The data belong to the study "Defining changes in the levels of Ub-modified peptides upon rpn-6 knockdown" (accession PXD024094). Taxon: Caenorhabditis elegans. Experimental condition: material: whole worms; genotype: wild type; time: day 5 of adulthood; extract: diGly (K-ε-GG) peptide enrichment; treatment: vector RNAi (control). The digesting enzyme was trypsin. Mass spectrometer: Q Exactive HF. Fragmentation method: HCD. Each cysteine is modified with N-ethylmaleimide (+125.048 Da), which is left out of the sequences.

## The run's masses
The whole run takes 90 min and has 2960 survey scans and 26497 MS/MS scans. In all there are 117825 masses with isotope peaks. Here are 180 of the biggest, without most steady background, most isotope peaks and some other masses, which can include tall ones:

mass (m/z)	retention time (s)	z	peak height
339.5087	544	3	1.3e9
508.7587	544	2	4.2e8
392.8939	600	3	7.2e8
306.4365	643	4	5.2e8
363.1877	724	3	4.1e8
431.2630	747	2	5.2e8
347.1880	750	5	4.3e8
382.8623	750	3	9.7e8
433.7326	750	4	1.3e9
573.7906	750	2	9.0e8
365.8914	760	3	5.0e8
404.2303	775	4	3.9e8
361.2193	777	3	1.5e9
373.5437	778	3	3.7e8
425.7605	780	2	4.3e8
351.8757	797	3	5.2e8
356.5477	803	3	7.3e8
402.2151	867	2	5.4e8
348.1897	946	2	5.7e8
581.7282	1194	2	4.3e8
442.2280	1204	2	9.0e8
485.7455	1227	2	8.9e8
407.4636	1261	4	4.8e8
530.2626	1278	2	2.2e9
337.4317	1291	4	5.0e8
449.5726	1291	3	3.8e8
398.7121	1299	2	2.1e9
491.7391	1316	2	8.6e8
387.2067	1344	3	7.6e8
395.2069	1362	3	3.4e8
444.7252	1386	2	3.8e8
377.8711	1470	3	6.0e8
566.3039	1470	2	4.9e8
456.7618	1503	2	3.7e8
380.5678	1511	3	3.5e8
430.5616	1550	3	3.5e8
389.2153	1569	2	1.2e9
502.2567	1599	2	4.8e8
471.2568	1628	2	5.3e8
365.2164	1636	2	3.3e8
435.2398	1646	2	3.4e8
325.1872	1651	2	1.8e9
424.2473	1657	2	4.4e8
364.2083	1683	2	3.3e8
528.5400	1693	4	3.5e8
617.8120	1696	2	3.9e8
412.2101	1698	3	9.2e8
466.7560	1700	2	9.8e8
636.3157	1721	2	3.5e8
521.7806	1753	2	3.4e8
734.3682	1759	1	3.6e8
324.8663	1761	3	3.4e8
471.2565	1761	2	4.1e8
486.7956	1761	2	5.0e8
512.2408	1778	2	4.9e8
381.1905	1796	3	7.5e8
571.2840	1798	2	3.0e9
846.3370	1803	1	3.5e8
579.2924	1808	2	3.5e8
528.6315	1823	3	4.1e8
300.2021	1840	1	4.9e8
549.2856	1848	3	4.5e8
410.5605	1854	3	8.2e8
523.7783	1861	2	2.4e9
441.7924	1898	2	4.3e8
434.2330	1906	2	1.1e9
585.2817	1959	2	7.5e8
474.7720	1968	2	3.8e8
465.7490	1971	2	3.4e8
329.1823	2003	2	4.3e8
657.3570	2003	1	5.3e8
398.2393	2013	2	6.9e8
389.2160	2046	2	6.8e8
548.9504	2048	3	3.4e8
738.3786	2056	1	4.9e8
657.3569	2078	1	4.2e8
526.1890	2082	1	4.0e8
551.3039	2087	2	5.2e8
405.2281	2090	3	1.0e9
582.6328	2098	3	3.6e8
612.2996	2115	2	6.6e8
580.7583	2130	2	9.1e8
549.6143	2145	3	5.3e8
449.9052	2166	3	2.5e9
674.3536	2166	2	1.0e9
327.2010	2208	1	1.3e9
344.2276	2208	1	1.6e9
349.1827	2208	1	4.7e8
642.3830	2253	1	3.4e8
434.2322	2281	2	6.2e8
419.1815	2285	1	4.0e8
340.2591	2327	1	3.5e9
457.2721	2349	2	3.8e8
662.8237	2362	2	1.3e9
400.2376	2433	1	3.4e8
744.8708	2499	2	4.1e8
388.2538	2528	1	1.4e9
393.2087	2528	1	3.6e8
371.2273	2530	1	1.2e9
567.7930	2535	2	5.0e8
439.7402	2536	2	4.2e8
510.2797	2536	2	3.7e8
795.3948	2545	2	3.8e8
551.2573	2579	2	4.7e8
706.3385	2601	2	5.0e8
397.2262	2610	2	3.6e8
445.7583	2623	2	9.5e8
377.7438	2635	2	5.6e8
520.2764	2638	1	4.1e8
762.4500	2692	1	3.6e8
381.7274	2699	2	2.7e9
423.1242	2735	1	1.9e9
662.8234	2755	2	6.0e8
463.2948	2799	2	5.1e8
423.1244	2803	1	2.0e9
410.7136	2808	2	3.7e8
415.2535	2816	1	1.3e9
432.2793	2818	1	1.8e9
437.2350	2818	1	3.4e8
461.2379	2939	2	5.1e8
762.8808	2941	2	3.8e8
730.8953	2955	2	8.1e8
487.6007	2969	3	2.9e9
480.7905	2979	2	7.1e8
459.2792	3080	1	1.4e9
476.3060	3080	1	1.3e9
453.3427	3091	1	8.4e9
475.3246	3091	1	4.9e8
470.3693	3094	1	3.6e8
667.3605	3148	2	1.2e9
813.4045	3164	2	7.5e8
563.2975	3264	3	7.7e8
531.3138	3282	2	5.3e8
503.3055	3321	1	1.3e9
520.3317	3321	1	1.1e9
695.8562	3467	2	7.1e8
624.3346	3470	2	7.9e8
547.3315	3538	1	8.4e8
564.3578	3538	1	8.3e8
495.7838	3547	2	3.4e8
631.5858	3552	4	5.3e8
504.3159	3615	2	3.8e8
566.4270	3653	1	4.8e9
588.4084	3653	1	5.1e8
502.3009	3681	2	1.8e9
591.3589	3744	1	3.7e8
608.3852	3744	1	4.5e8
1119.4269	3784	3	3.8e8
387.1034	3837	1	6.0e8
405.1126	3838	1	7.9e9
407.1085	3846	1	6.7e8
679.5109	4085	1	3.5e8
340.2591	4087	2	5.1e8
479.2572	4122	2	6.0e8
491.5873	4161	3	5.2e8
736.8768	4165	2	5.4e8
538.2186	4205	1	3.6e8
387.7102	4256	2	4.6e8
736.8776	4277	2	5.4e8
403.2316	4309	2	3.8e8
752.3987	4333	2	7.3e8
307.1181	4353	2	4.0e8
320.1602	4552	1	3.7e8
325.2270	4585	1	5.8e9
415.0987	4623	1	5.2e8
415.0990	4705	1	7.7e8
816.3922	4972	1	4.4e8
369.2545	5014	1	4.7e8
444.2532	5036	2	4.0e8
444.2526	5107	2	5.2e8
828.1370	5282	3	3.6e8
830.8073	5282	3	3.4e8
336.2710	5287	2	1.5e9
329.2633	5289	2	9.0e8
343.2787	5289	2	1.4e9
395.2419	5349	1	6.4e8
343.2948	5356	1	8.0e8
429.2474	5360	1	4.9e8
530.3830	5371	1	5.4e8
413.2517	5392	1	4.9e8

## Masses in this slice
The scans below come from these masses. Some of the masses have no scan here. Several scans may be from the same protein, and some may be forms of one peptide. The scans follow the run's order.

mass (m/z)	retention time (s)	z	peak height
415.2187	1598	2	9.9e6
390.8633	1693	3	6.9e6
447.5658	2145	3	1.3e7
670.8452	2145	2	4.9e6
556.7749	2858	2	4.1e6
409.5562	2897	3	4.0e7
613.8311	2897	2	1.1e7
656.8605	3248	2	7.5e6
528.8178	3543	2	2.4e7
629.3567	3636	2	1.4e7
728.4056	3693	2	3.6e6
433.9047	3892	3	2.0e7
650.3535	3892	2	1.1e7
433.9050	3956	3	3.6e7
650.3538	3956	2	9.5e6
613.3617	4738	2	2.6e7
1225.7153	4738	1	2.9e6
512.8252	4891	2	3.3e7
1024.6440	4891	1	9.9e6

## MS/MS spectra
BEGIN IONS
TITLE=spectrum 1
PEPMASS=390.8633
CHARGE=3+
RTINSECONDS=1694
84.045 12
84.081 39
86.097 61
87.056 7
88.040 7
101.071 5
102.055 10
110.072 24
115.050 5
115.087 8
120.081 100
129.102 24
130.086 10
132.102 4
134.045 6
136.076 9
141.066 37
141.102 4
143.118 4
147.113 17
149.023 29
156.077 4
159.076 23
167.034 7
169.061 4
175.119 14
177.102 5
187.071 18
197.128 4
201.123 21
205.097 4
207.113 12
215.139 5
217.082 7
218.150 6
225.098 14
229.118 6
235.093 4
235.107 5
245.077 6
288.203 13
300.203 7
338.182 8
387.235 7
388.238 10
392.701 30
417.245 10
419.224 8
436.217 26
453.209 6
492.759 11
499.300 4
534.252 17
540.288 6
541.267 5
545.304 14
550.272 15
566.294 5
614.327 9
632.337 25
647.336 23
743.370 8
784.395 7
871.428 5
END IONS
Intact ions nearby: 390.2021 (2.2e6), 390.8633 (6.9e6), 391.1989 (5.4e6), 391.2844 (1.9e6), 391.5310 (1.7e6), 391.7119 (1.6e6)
Labelled peaks:
y1 +K 147.11
y2 +A 218.15
y4 +SN 419.22
y5 +D 534.25
y6 +I 647.34
y7 +H 784.40
y7^2 392.70
y8 +S 871.43
y8^2 436.22
y9^2 +L 492.76
y10^2 +D 550.27
b2 +AD 187.07
y1-H2O 129.10
y1-NH3 130.09
y2-NH3 201.12
y10-H2O^2 541.27
b2-H2O 169.06
a2 159.08
int(LSH) 338.18
int(DLSH) 453.21
imm(K-NH3) 84.08
imm(L/I) 86.10
imm(N) 87.06
imm(D) 88.04
imm(H) 110.07
Candidate peptides: {"ADLSHIDSNAK": 0.99}
From: Malate dehydrogenase, mitochondrial (mdh-2, O02640)

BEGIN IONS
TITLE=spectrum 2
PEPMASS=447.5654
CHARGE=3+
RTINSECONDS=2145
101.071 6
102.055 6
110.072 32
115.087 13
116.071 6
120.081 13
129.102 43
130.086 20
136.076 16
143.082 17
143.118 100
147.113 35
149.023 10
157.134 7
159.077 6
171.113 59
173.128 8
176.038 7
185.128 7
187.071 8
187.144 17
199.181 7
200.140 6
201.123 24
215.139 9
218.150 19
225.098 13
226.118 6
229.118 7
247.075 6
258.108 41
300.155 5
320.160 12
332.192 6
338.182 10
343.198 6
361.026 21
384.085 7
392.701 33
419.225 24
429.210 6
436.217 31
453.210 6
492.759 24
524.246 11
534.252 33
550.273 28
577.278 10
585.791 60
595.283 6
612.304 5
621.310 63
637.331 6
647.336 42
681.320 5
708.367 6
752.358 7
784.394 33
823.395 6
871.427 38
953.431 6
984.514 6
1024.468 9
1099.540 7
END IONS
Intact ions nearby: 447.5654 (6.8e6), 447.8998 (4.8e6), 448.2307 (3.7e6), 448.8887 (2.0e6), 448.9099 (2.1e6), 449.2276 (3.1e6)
Relative to scan 1, this peptide measures about 170.11 Da heavier. The peaks in common include that scan's y5, y6, y7, y7^2, y8, y8^2, y9^2 and y10^2.
Labelled peaks:
y1 +K 147.11
y2 +A 218.15
y3 +N 332.19
y4 +S 419.23
y5 +D 534.25
y6 +I 647.34
y7 +H 784.39
y7^2 392.70
y8 +S 871.43
y8^2 436.22
y9 +L 984.51
y9^2 492.76
y10 +D 1099.54
y10^2 550.27
y11^2 +A 585.79
y12^2 +A 621.31
b2 +VA 171.11
y1-H2O 129.10
y1-NH3 130.09
y2-H2O 200.14
y2-NH3 201.12
y11-NH3^2 577.28
y12-H2O^2 612.30
a2 143.12
int(AA-CO) 115.09
int(AA) 143.08
int(AD-CO) 159.08
int(AD) 187.07
int(SH) 225.10
int(DL) 229.12
int(AAD) 258.11
int(ADL) 300.16
int(LSH) 338.18
int(DLSH) 453.21
imm(H) 110.07
Candidate peptides: {"VAADLSHIDSNAK": 0.99}
From: Malate dehydrogenase, mitochondrial (mdh-2, O02640)

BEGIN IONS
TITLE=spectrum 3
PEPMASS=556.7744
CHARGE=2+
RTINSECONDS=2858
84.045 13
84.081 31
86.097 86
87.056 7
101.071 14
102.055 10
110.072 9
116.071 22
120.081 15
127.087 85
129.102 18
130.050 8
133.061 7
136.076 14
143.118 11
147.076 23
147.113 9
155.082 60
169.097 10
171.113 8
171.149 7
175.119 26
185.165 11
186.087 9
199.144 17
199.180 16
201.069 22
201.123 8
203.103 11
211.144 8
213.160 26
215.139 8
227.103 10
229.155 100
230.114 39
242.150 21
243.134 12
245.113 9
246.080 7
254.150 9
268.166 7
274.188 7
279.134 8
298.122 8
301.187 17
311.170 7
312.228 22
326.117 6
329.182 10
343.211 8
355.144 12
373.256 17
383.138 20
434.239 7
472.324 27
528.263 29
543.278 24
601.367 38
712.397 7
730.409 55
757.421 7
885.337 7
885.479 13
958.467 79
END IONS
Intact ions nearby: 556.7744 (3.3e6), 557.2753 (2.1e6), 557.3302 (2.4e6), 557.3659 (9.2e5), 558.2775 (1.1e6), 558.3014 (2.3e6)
Labelled peaks:
y1 +R 175.12
y2 +V 274.19
y3 +V 373.26
y4 +V 472.32
y5 +E 601.37
y5^2 301.19
y6 +E 730.41
y7 +C 958.47
y8^2 +P 528.26
b2 +GP 155.08
b3 +C 383.14
y6-H2O 712.40
a2 127.09
a3 355.14
imm(E-H2O) 84.05
imm(E) 102.06
Candidate peptides: {"GPCEEVVVR": 0.99}
From: Calponin-homology (CH) domain-containing protein (fln-1, U4PBJ9)

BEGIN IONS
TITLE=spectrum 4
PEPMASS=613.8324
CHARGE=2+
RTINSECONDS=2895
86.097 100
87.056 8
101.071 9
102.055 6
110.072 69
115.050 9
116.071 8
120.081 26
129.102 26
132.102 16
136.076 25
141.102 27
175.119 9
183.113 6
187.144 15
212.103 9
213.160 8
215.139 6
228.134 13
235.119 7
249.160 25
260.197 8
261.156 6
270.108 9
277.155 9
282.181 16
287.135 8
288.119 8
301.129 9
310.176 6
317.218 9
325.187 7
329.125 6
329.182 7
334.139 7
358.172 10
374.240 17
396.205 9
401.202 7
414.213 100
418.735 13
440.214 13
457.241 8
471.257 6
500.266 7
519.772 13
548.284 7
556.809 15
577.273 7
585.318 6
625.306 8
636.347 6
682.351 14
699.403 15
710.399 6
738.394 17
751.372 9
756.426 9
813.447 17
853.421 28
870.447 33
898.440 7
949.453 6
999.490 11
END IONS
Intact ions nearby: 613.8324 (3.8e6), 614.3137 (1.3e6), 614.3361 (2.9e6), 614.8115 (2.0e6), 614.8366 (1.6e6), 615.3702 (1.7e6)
Labelled peaks:
y1 +L 132.10
y2 +K[+114.0429] 374.24
y6 813.45
b2 +IY 277.16
b3 +H 414.21
b5 +PN 625.31
b6 +I 738.39
b7 +D 853.42
b8^2 +K[+114.0429] 548.28
y3-H2O 471.26
y4-NH3 585.32
b3-H2O 396.21
a2 249.16
a6 710.40
int(PN) 212.10
int(NI) 228.13
int(HP) 235.12
int(YH) 301.13
int(PNI) 325.19
int(DK[+114.0429]) 358.17
int(PNID) 440.21
int(PNIDK[+114.0429]) 682.35
imm(L/I) 86.10
imm(N) 87.06
imm(H) 110.07
imm(Y) 136.08
Candidate peptides: {"IYHPNIDK[+114.0429]L": 0.99}
From: Ubiquitin-conjugating enzyme E2 13 (ubc-13, Q95XX0)

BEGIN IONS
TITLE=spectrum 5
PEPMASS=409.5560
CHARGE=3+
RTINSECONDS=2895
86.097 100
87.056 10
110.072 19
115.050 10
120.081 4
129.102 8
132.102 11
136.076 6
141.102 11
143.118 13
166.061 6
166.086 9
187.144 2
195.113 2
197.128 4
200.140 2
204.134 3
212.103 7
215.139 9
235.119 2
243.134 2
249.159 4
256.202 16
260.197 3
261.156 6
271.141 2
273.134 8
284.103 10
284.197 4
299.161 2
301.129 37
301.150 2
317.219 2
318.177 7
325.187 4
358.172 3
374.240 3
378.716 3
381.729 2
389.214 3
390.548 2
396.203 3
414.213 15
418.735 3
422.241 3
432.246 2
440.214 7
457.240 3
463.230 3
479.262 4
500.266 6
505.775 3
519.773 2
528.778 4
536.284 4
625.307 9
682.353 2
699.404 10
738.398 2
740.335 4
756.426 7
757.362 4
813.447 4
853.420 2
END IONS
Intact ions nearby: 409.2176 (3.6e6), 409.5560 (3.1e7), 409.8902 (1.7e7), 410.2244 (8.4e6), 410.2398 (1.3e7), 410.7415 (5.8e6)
Same neutral mass as scan 4, in a different charge state and at about the same time. Recurring here: that scan's b3, b5, b6, b7, y1, y2 and y6.
Labelled peaks:
y1 +L 132.10
y2 +K[+114.0429] 374.24
y6 813.45
b3 +IYH 414.21
b5 +PN 625.31
b6 +I 738.40
b7 +D 853.42
b3-H2O 396.20
a2 249.16
int(PNI) 325.19
int(PNID) 440.21
int(PNIDK[+114.0429]) 682.35
imm(L/I) 86.10
imm(N) 87.06
imm(H) 110.07
imm(Y) 136.08
Candidate peptides: {"IYHPNIDK[+114.0429]L": 0.65}
From: Ubiquitin-conjugating enzyme E2 13 (ubc-13, Q95XX0), if the peptide is right

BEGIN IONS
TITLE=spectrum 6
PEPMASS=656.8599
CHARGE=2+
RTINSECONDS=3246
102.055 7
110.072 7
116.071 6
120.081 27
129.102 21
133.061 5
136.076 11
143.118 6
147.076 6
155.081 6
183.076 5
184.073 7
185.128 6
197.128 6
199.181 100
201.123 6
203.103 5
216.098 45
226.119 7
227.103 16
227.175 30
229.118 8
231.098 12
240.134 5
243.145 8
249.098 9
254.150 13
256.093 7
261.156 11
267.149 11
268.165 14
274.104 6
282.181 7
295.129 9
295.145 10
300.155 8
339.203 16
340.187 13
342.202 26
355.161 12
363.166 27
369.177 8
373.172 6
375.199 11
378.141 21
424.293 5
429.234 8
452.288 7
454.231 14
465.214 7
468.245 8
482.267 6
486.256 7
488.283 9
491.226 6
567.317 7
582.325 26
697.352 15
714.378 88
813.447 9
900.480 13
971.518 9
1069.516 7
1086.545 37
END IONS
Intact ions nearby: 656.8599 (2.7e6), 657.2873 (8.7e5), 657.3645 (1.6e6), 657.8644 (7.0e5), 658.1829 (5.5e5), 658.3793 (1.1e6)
Labelled peaks:
y1 +N 133.06
y2 +K 261.16
y3 +N 375.20
y4 +L 488.28
y6 +PE 714.38
y7 +V 813.45
y8 +S 900.48
y9 +A 971.52
y10 +D 1086.55
b2 +LI 227.18
b3 +D 342.20
y2-H2O 243.15
y6-NH3 697.35
y10-NH3 1069.52
b5-H2O 482.27
b11-NH3^2 582.33
a2 199.18
int(VP) 197.13
int(ID-CO) 201.12
int(PE) 227.10
int(ID) 229.12
int(DAS-H2O) 256.09
int(DAS) 274.10
int(IDA) 300.16
int(PEL) 340.19
int(DASV) 373.17
int(PELN) 454.23
imm(E) 102.06
Candidate peptides: {"LIDASVPELNKN": 0.99}
From: Malate dehydrogenase, mitochondrial (mdh-2, O02640)

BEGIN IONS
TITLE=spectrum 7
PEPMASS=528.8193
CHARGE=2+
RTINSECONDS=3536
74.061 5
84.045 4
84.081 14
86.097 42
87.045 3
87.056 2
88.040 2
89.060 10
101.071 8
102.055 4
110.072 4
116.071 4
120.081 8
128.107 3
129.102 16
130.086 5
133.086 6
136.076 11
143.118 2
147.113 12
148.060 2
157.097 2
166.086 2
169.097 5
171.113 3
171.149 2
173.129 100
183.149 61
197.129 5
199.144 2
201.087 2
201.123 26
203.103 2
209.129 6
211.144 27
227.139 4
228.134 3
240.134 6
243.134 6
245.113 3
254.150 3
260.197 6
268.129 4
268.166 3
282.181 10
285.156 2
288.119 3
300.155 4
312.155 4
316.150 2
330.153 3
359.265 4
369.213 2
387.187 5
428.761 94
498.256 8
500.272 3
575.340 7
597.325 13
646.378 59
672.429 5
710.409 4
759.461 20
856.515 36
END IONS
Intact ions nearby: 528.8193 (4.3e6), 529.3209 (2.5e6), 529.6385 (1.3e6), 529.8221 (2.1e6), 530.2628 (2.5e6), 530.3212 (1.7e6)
Labelled peaks:
y1 +K 147.11
y2 +L 260.20
y3 +V 359.27
y5 +SE 575.34
y6 +A 646.38
y7 +I 759.46
y8 +P 856.52
y8^2 428.76
b2 +TV 201.12
y1-H2O 129.10
y1-NH3 130.09
a1 74.06
a2 173.13
int(PI-CO) 183.15
int(VP) 197.13
int(PI) 211.14
int(PIA) 282.18
int(ASE) 288.12
int(SEV) 316.15
int(PIAS) 369.21
int(ASEV) 387.19
int(PIASE) 498.26
int(PIASEV) 597.33
imm(E-H2O) 84.05
imm(K-NH3) 84.08
imm(L/I) 86.10
imm(E) 102.06
Candidate peptides: {"TVPIASEVLK": 0.99}
From: Malate dehydrogenase, mitochondrial (mdh-2, O02640)

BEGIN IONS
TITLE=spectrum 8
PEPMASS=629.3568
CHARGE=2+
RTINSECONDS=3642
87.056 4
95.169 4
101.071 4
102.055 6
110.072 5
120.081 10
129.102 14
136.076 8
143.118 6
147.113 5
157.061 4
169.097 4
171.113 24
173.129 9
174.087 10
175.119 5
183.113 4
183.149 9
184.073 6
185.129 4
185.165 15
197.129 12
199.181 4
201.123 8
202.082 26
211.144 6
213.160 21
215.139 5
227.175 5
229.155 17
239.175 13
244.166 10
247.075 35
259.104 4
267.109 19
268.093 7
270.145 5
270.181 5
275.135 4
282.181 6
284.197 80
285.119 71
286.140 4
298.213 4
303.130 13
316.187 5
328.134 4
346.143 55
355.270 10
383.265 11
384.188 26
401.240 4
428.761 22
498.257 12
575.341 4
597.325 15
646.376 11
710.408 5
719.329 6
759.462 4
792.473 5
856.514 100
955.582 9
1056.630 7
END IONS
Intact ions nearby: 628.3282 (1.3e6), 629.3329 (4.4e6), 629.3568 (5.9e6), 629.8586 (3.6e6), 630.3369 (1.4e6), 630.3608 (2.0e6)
Compared with scan 7, the neutral mass is about 201.08 Da heavier. Shared peaks include scan 7's y1, y5, y6, y7, y8 and y8^2.
Labelled peaks:
y1 +K 147.11
y5 575.34
y6 +A 646.38
y7 +I 759.46
y8 +P 856.51
y8^2 428.76
y9 +V 955.58
y10 +T 1056.63
b2 +NS 202.08
b3 +T 303.13
y1-H2O 129.10
b2-H2O 184.07
b3-H2O 285.12
b4-H2O 384.19
a1 87.06
a2 174.09
a3 275.14
int(PIA) 282.18
int(PIASE) 498.26
int(PIASEV) 597.33
imm(E) 102.06
Candidate peptides: {"NSTVPIASEVLK": 0.99}
From: Malate dehydrogenase, mitochondrial (mdh-2, O02640)

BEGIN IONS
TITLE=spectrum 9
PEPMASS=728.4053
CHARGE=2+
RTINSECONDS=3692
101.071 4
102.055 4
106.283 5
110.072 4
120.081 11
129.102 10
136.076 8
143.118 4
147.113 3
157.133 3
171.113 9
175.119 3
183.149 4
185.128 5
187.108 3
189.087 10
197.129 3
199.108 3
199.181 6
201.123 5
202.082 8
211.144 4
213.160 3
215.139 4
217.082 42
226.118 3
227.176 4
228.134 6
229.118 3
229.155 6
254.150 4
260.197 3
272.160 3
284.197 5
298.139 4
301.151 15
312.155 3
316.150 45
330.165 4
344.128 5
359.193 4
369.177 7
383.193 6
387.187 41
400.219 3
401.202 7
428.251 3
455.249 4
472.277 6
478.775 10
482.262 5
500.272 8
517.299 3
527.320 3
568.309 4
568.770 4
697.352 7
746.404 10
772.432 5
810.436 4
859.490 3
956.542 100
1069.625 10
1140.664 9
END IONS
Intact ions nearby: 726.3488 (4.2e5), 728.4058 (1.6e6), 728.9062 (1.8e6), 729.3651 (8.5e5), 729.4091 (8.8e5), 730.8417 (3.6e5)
Labelled peaks:
y1 +K 147.11
y2 +L 260.20
y4 +QE 517.30
y6 +TQ 746.40
y7 +I 859.49
y8 +P 956.54
y8^2 478.78
y9 +L 1069.63
y10 +A 1140.66
b2 +SE 217.08
b3 +V 316.15
b4 +A 387.19
b5 +L 500.27
y1-H2O 129.10
b3-H2O 298.14
b4-H2O 369.18
b5-H2O 482.26
a2 189.09
a4 359.19
a5 472.28
int(VA-CO) 143.12
int(AL-CO) 157.13
int(VA) 171.11
int(LP-CO) 183.15
int(AL) 185.13
int(IT-H2O) 197.13
int(EV-CO) 201.12
int(LP) 211.14
int(IT) 215.14
int(EV) 229.12
int(VAL) 284.20
int(PITQQ) 568.31
int(PITQQE) 697.35
imm(Q) 101.07
imm(E) 102.06
Candidate peptides: {"SEVALPITQQELK": 0.99}
From: Calponin-homology (CH) domain-containing protein (fln-1, U4PBJ9)

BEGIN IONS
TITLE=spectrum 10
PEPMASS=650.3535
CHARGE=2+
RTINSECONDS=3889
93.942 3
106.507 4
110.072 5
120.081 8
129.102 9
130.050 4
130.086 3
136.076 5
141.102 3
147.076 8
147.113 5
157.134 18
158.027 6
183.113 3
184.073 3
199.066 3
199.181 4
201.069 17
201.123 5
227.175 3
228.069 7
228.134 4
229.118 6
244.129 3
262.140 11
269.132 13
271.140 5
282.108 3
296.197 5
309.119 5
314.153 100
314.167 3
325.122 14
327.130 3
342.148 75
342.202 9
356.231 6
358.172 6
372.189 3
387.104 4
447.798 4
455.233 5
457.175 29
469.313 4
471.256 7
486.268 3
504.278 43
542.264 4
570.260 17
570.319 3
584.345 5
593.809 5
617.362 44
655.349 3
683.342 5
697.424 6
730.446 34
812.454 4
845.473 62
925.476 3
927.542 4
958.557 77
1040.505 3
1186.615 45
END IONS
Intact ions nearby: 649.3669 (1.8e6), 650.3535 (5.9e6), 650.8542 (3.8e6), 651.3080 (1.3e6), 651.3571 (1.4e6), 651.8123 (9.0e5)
Labelled peaks:
y1 +K 147.11
y2 +D 262.14
y3 +K[+114.0429] 504.28
y4 +L 617.36
y5 +I 730.45
y6 +D 845.47
y7 +L 958.56
y8 +C 1186.62
y8^2 593.81
b2 +IC 342.15
b3 +L 455.23
b4 +D 570.26
b5 +I 683.34
y1-H2O 129.10
y1-NH3 130.09
y2-H2O 244.13
y3-H2O 486.27
a2 314.15
a4 542.26
a5 655.35
int(IL-CO) 199.18
int(LD-CO) 201.12
int(IL) 227.18
int(LD) 229.12
int(LDI) 342.20
int(LK[+114.0429]) 356.23
int(K[+114.0429]D) 358.17
int(CLD) 457.18
int(ILK[+114.0429]) 469.31
int(LK[+114.0429]D) 471.26
Candidate peptides: {"ICLDILK[+114.0429]DK": 0.99}
From: Ubiquitin-conjugating enzyme E2 13 (ubc-13, Q95XX0) (or a close relative)

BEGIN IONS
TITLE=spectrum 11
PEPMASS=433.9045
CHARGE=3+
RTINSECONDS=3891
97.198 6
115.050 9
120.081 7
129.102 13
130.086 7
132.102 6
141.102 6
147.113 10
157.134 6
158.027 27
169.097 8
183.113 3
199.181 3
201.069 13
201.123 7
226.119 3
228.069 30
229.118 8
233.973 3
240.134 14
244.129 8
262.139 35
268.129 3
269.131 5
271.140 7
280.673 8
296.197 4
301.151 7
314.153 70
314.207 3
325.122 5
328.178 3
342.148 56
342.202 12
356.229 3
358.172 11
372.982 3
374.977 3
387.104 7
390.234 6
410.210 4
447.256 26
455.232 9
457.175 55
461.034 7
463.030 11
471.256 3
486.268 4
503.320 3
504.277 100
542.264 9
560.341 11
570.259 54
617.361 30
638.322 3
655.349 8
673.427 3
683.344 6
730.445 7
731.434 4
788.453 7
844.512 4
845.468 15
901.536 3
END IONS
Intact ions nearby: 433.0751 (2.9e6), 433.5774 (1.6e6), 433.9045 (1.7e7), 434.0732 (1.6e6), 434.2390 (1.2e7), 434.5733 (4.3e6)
Same neutral mass as scan 10, in a different charge state and at about the same time. Recurring here: scan 10's b4, b5, y1, y2, y3, y4, y5 and y6.
Labelled peaks:
y1 +K 147.11
y2 +D 262.14
y3 +K[+114.0429] 504.28
y4 +L 617.36
y5 +I 730.45
y6 +D 845.47
b2 +IC 342.15
b3 +L 455.23
b4 +D 570.26
b5 +I 683.34
y1-H2O 129.10
y1-NH3 130.09
y2-H2O 244.13
y3-H2O 486.27
a2 314.15
a4 542.26
a5 655.35
int(LD-CO) 201.12
int(LD) 229.12
int(LDI) 342.20
int(LK[+114.0429]) 356.23
int(K[+114.0429]D) 358.17
int(CLD) 457.18
int(LK[+114.0429]D) 471.26
Candidate peptides: {"ICLDILK[+114.0429]DK": 0.99}
From: Ubiquitin-conjugating enzyme E2 13 (ubc-13, Q95XX0) (or a close relative)

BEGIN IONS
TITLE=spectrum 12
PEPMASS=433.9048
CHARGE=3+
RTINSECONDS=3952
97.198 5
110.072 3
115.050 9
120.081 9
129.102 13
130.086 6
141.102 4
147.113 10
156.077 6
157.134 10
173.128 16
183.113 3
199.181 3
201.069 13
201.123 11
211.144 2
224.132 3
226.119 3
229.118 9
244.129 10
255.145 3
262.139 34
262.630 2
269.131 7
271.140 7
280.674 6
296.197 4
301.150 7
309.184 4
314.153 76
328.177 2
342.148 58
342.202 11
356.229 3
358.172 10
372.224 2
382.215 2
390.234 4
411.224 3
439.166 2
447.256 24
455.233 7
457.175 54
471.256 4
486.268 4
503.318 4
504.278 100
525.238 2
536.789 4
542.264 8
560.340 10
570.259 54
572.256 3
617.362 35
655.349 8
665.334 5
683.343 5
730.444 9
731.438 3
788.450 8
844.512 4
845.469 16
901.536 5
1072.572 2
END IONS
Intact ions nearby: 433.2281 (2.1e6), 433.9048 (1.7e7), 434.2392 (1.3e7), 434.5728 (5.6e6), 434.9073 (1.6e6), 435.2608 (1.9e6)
Same neutral mass as scan 10, at another charge. The peaks in common include that scan's b4, b5, y1, y2, y3, y4, y5 and y6.
Labelled peaks:
y1 +K 147.11
y2 +D 262.14
y3 +K[+114.0429] 504.28
y4 +L 617.36
y4^2 309.18
y5 +I 730.44
y6 +D 845.47
b2 +IC 342.15
b3 +L 455.23
b4 +D 570.26
b5 +I 683.34
y1-H2O 129.10
y1-NH3 130.09
y2-H2O 244.13
y3-H2O 486.27
b5-H2O 665.33
a2 314.15
a4 542.26
a5 655.35
int(LD-CO) 201.12
int(LD) 229.12
int(LDI) 342.20
int(LK[+114.0429]) 356.23
int(K[+114.0429]D) 358.17
int(CLD) 457.18
int(LK[+114.0429]D) 471.26
Candidate peptides: {"ICLDILK[+114.0429]DK": 0.99}
From: Ubiquitin-conjugating enzyme E2 13 (ubc-13, Q95XX0) (or a close relative)

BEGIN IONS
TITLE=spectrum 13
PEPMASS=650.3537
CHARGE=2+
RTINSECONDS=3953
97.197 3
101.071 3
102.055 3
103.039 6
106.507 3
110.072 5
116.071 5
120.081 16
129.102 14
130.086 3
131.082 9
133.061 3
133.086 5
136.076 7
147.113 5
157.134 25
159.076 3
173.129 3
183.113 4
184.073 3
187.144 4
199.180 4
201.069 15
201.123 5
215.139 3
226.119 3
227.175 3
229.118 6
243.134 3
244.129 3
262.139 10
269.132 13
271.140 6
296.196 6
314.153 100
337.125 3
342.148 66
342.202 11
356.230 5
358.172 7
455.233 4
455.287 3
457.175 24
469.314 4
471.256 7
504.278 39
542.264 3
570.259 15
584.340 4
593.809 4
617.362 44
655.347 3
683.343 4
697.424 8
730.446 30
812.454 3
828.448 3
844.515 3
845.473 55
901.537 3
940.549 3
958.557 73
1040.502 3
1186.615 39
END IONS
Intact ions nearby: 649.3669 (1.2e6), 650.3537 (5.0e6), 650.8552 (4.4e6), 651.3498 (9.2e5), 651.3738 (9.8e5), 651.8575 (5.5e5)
The same neutral mass as scan 12, in a different charge state and at about the same time. Shared peaks include scan 12's b4, b5, y1, y2, y3, y4, y5 and y6.
Labelled peaks:
y1 +K 147.11
y2 +D 262.14
y3 +K[+114.0429] 504.28
y4 +L 617.36
y5 +I 730.45
y6 +D 845.47
y7 +L 958.56
y8 +C 1186.62
y8^2 593.81
b2 +IC 342.15
b3 +L 455.23
b4 +D 570.26
b5 +I 683.34
y1-H2O 129.10
y1-NH3 130.09
y2-H2O 244.13
y6-NH3 828.45
y7-H2O 940.55
a2 314.15
a4 542.26
a5 655.35
int(IL-CO) 199.18
int(LD-CO) 201.12
int(IL) 227.18
int(LD) 229.12
int(LDI) 342.20
int(LK[+114.0429]) 356.23
int(K[+114.0429]D) 358.17
int(LDIL) 455.29
int(CLD) 457.18
int(ILK[+114.0429]) 469.31
int(LK[+114.0429]D) 471.26
int(DILK[+114.0429]) 584.34
Candidate peptides: {"ICLDILK[+114.0429]DK": 0.99}
From: Ubiquitin-conjugating enzyme E2 13 (ubc-13, Q95XX0) (or a close relative)

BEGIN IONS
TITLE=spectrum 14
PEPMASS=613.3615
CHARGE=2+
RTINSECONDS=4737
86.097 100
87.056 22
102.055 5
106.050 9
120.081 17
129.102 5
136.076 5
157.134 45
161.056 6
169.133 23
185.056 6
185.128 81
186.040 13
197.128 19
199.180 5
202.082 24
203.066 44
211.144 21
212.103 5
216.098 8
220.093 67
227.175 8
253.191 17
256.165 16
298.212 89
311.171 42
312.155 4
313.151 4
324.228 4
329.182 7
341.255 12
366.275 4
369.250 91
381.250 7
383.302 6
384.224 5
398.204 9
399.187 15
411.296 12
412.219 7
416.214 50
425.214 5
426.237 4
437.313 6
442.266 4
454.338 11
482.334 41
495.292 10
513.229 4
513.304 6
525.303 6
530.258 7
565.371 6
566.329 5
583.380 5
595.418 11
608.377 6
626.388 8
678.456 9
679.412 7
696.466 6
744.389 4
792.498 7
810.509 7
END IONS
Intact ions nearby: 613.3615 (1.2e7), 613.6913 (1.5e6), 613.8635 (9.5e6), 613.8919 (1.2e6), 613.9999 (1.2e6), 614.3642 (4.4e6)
Labelled peaks:
y1 +S 106.05
y2 +N 220.09
y4 +PV 416.21
y5 +N 530.26
y7 +IT 744.39
b2 +AL 185.13
b3 +I 298.21
b4 +A 369.25
b5 +I 482.33
b6 +I 595.42
b7 +T 696.47
b8 +N 810.51
y2-H2O 202.08
y2-NH3 203.07
y4-H2O 398.20
y4-NH3 399.19
y5-NH3 513.23
b7-H2O 678.46
b8-H2O 792.50
a2 157.13
a4 341.26
a5 454.34
int(PV-CO) 169.13
int(PV) 197.13
int(LI-CO) 199.18
int(NP) 212.10
int(TN) 216.10
int(LI) 227.18
int(NPV) 311.17
int(TNP) 313.15
int(ITN) 329.18
int(LIAI) 411.30
int(TNPV) 412.22
int(NPVN) 425.21
int(ITNP) 426.24
int(IITN) 442.27
imm(L/I) 86.10
imm(N) 87.06
Candidate peptides: {"ALIAIITNPVNS": 0.99}
From: Malate dehydrogenase, mitochondrial (mdh-2, O02640)

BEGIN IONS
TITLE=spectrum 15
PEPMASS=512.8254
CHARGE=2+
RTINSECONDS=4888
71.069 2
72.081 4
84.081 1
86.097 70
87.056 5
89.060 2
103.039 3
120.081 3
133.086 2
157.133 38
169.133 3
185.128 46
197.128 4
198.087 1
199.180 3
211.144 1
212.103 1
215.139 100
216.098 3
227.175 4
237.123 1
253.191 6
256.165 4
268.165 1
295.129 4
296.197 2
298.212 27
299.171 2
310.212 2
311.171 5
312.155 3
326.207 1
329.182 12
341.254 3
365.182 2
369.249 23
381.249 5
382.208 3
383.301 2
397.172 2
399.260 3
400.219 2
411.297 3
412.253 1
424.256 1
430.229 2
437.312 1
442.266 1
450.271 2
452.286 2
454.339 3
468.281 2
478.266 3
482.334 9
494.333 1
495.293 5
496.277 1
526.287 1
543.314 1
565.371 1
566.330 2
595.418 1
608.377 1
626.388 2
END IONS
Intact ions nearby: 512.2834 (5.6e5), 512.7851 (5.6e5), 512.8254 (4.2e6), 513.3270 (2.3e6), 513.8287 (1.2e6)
Compared with scan 14, the neutral mass is about 201.07 Da lighter. Recurring here: scan 14's b2, b3, b4, b5 and b6. Moved by the same mass: scan 14's y4 to 215.14 (y2 here), y5 to 329.18 (y3 here), y7 to 543.31 (y5 here).
Labelled peaks:
y2 +PV 215.14
y3 +N 329.18
y4 +T 430.23
y5 +I 543.31
b2 +AL 185.13
b3 +I 298.21
b4 +A 369.25
b5 +I 482.33
b6 +I 595.42
y2-H2O 197.13
y3-H2O 311.17
y3-NH3 312.16
y5-NH3 526.29
a2 157.13
a4 341.25
a5 454.34
int(TN-H2O) 198.09
int(LI-CO) 199.18
int(NP) 212.10
int(TN) 216.10
int(LI) 227.18
int(AIIT) 399.26
int(LIAI) 411.30
int(IITN) 442.27
imm(V) 72.08
imm(L/I) 86.10
imm(N) 87.06
Candidate peptides: {"ALIAIITNPV": 0.99}
From: Malate dehydrogenase, mitochondrial (mdh-2, O02640)

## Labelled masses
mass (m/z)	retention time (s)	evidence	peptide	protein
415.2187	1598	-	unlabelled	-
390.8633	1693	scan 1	ADLSHIDSNAK	mdh-2
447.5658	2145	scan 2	VAADLSHIDSNAK	mdh-2
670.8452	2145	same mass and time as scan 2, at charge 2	VAADLSHIDSNAK	mdh-2
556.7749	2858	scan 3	GPCEEVVVR	fln-1
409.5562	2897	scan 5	IYHPNIDK[+114.0429]L (uncertain)	ubc-13, if the peptide is right
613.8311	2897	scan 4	IYHPNIDK[+114.0429]L	ubc-13
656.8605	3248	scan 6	LIDASVPELNKN	mdh-2
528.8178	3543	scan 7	TVPIASEVLK	mdh-2
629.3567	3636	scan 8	NSTVPIASEVLK	mdh-2
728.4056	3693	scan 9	SEVALPITQQELK	fln-1
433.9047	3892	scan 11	ICLDILK[+114.0429]DK	ubc-13 (or a close relative)
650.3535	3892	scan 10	ICLDILK[+114.0429]DK	ubc-13 (or a close relative)
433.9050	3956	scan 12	ICLDILK[+114.0429]DK	ubc-13 (or a close relative)
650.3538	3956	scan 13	ICLDILK[+114.0429]DK	ubc-13 (or a close relative)
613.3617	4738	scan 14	ALIAIITNPVNS	mdh-2
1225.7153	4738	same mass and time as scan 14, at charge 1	ALIAIITNPVNS	mdh-2
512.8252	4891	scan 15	ALIAIITNPV	mdh-2
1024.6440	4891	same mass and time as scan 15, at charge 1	ALIAIITNPV	mdh-2

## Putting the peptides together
- Scans 1, 2, 6, 7, 8, 14 and 15: 7 peptides of Malate dehydrogenase, mitochondrial (mdh-2, O02640). These scans cover residues 68-80, 139-160 and 319-330 of its 341 residues.
- Scans 3 and 9: 2 peptides of Calponin-homology (CH) domain-containing protein (fln-1, U4PBJ9). These scans cover residues 1583-1595 and 2212-2220 of its 2259 residues.
- Scans 4, 10, 11, 12 and 13: 2 peptides of Ubiquitin-conjugating enzyme E2 13 (ubc-13, Q95XX0). These scans cover residues 76-84 and 87-95 of its 151 residues. 1 of the peptides could also come from a close relative. Scan 5 may belong here too.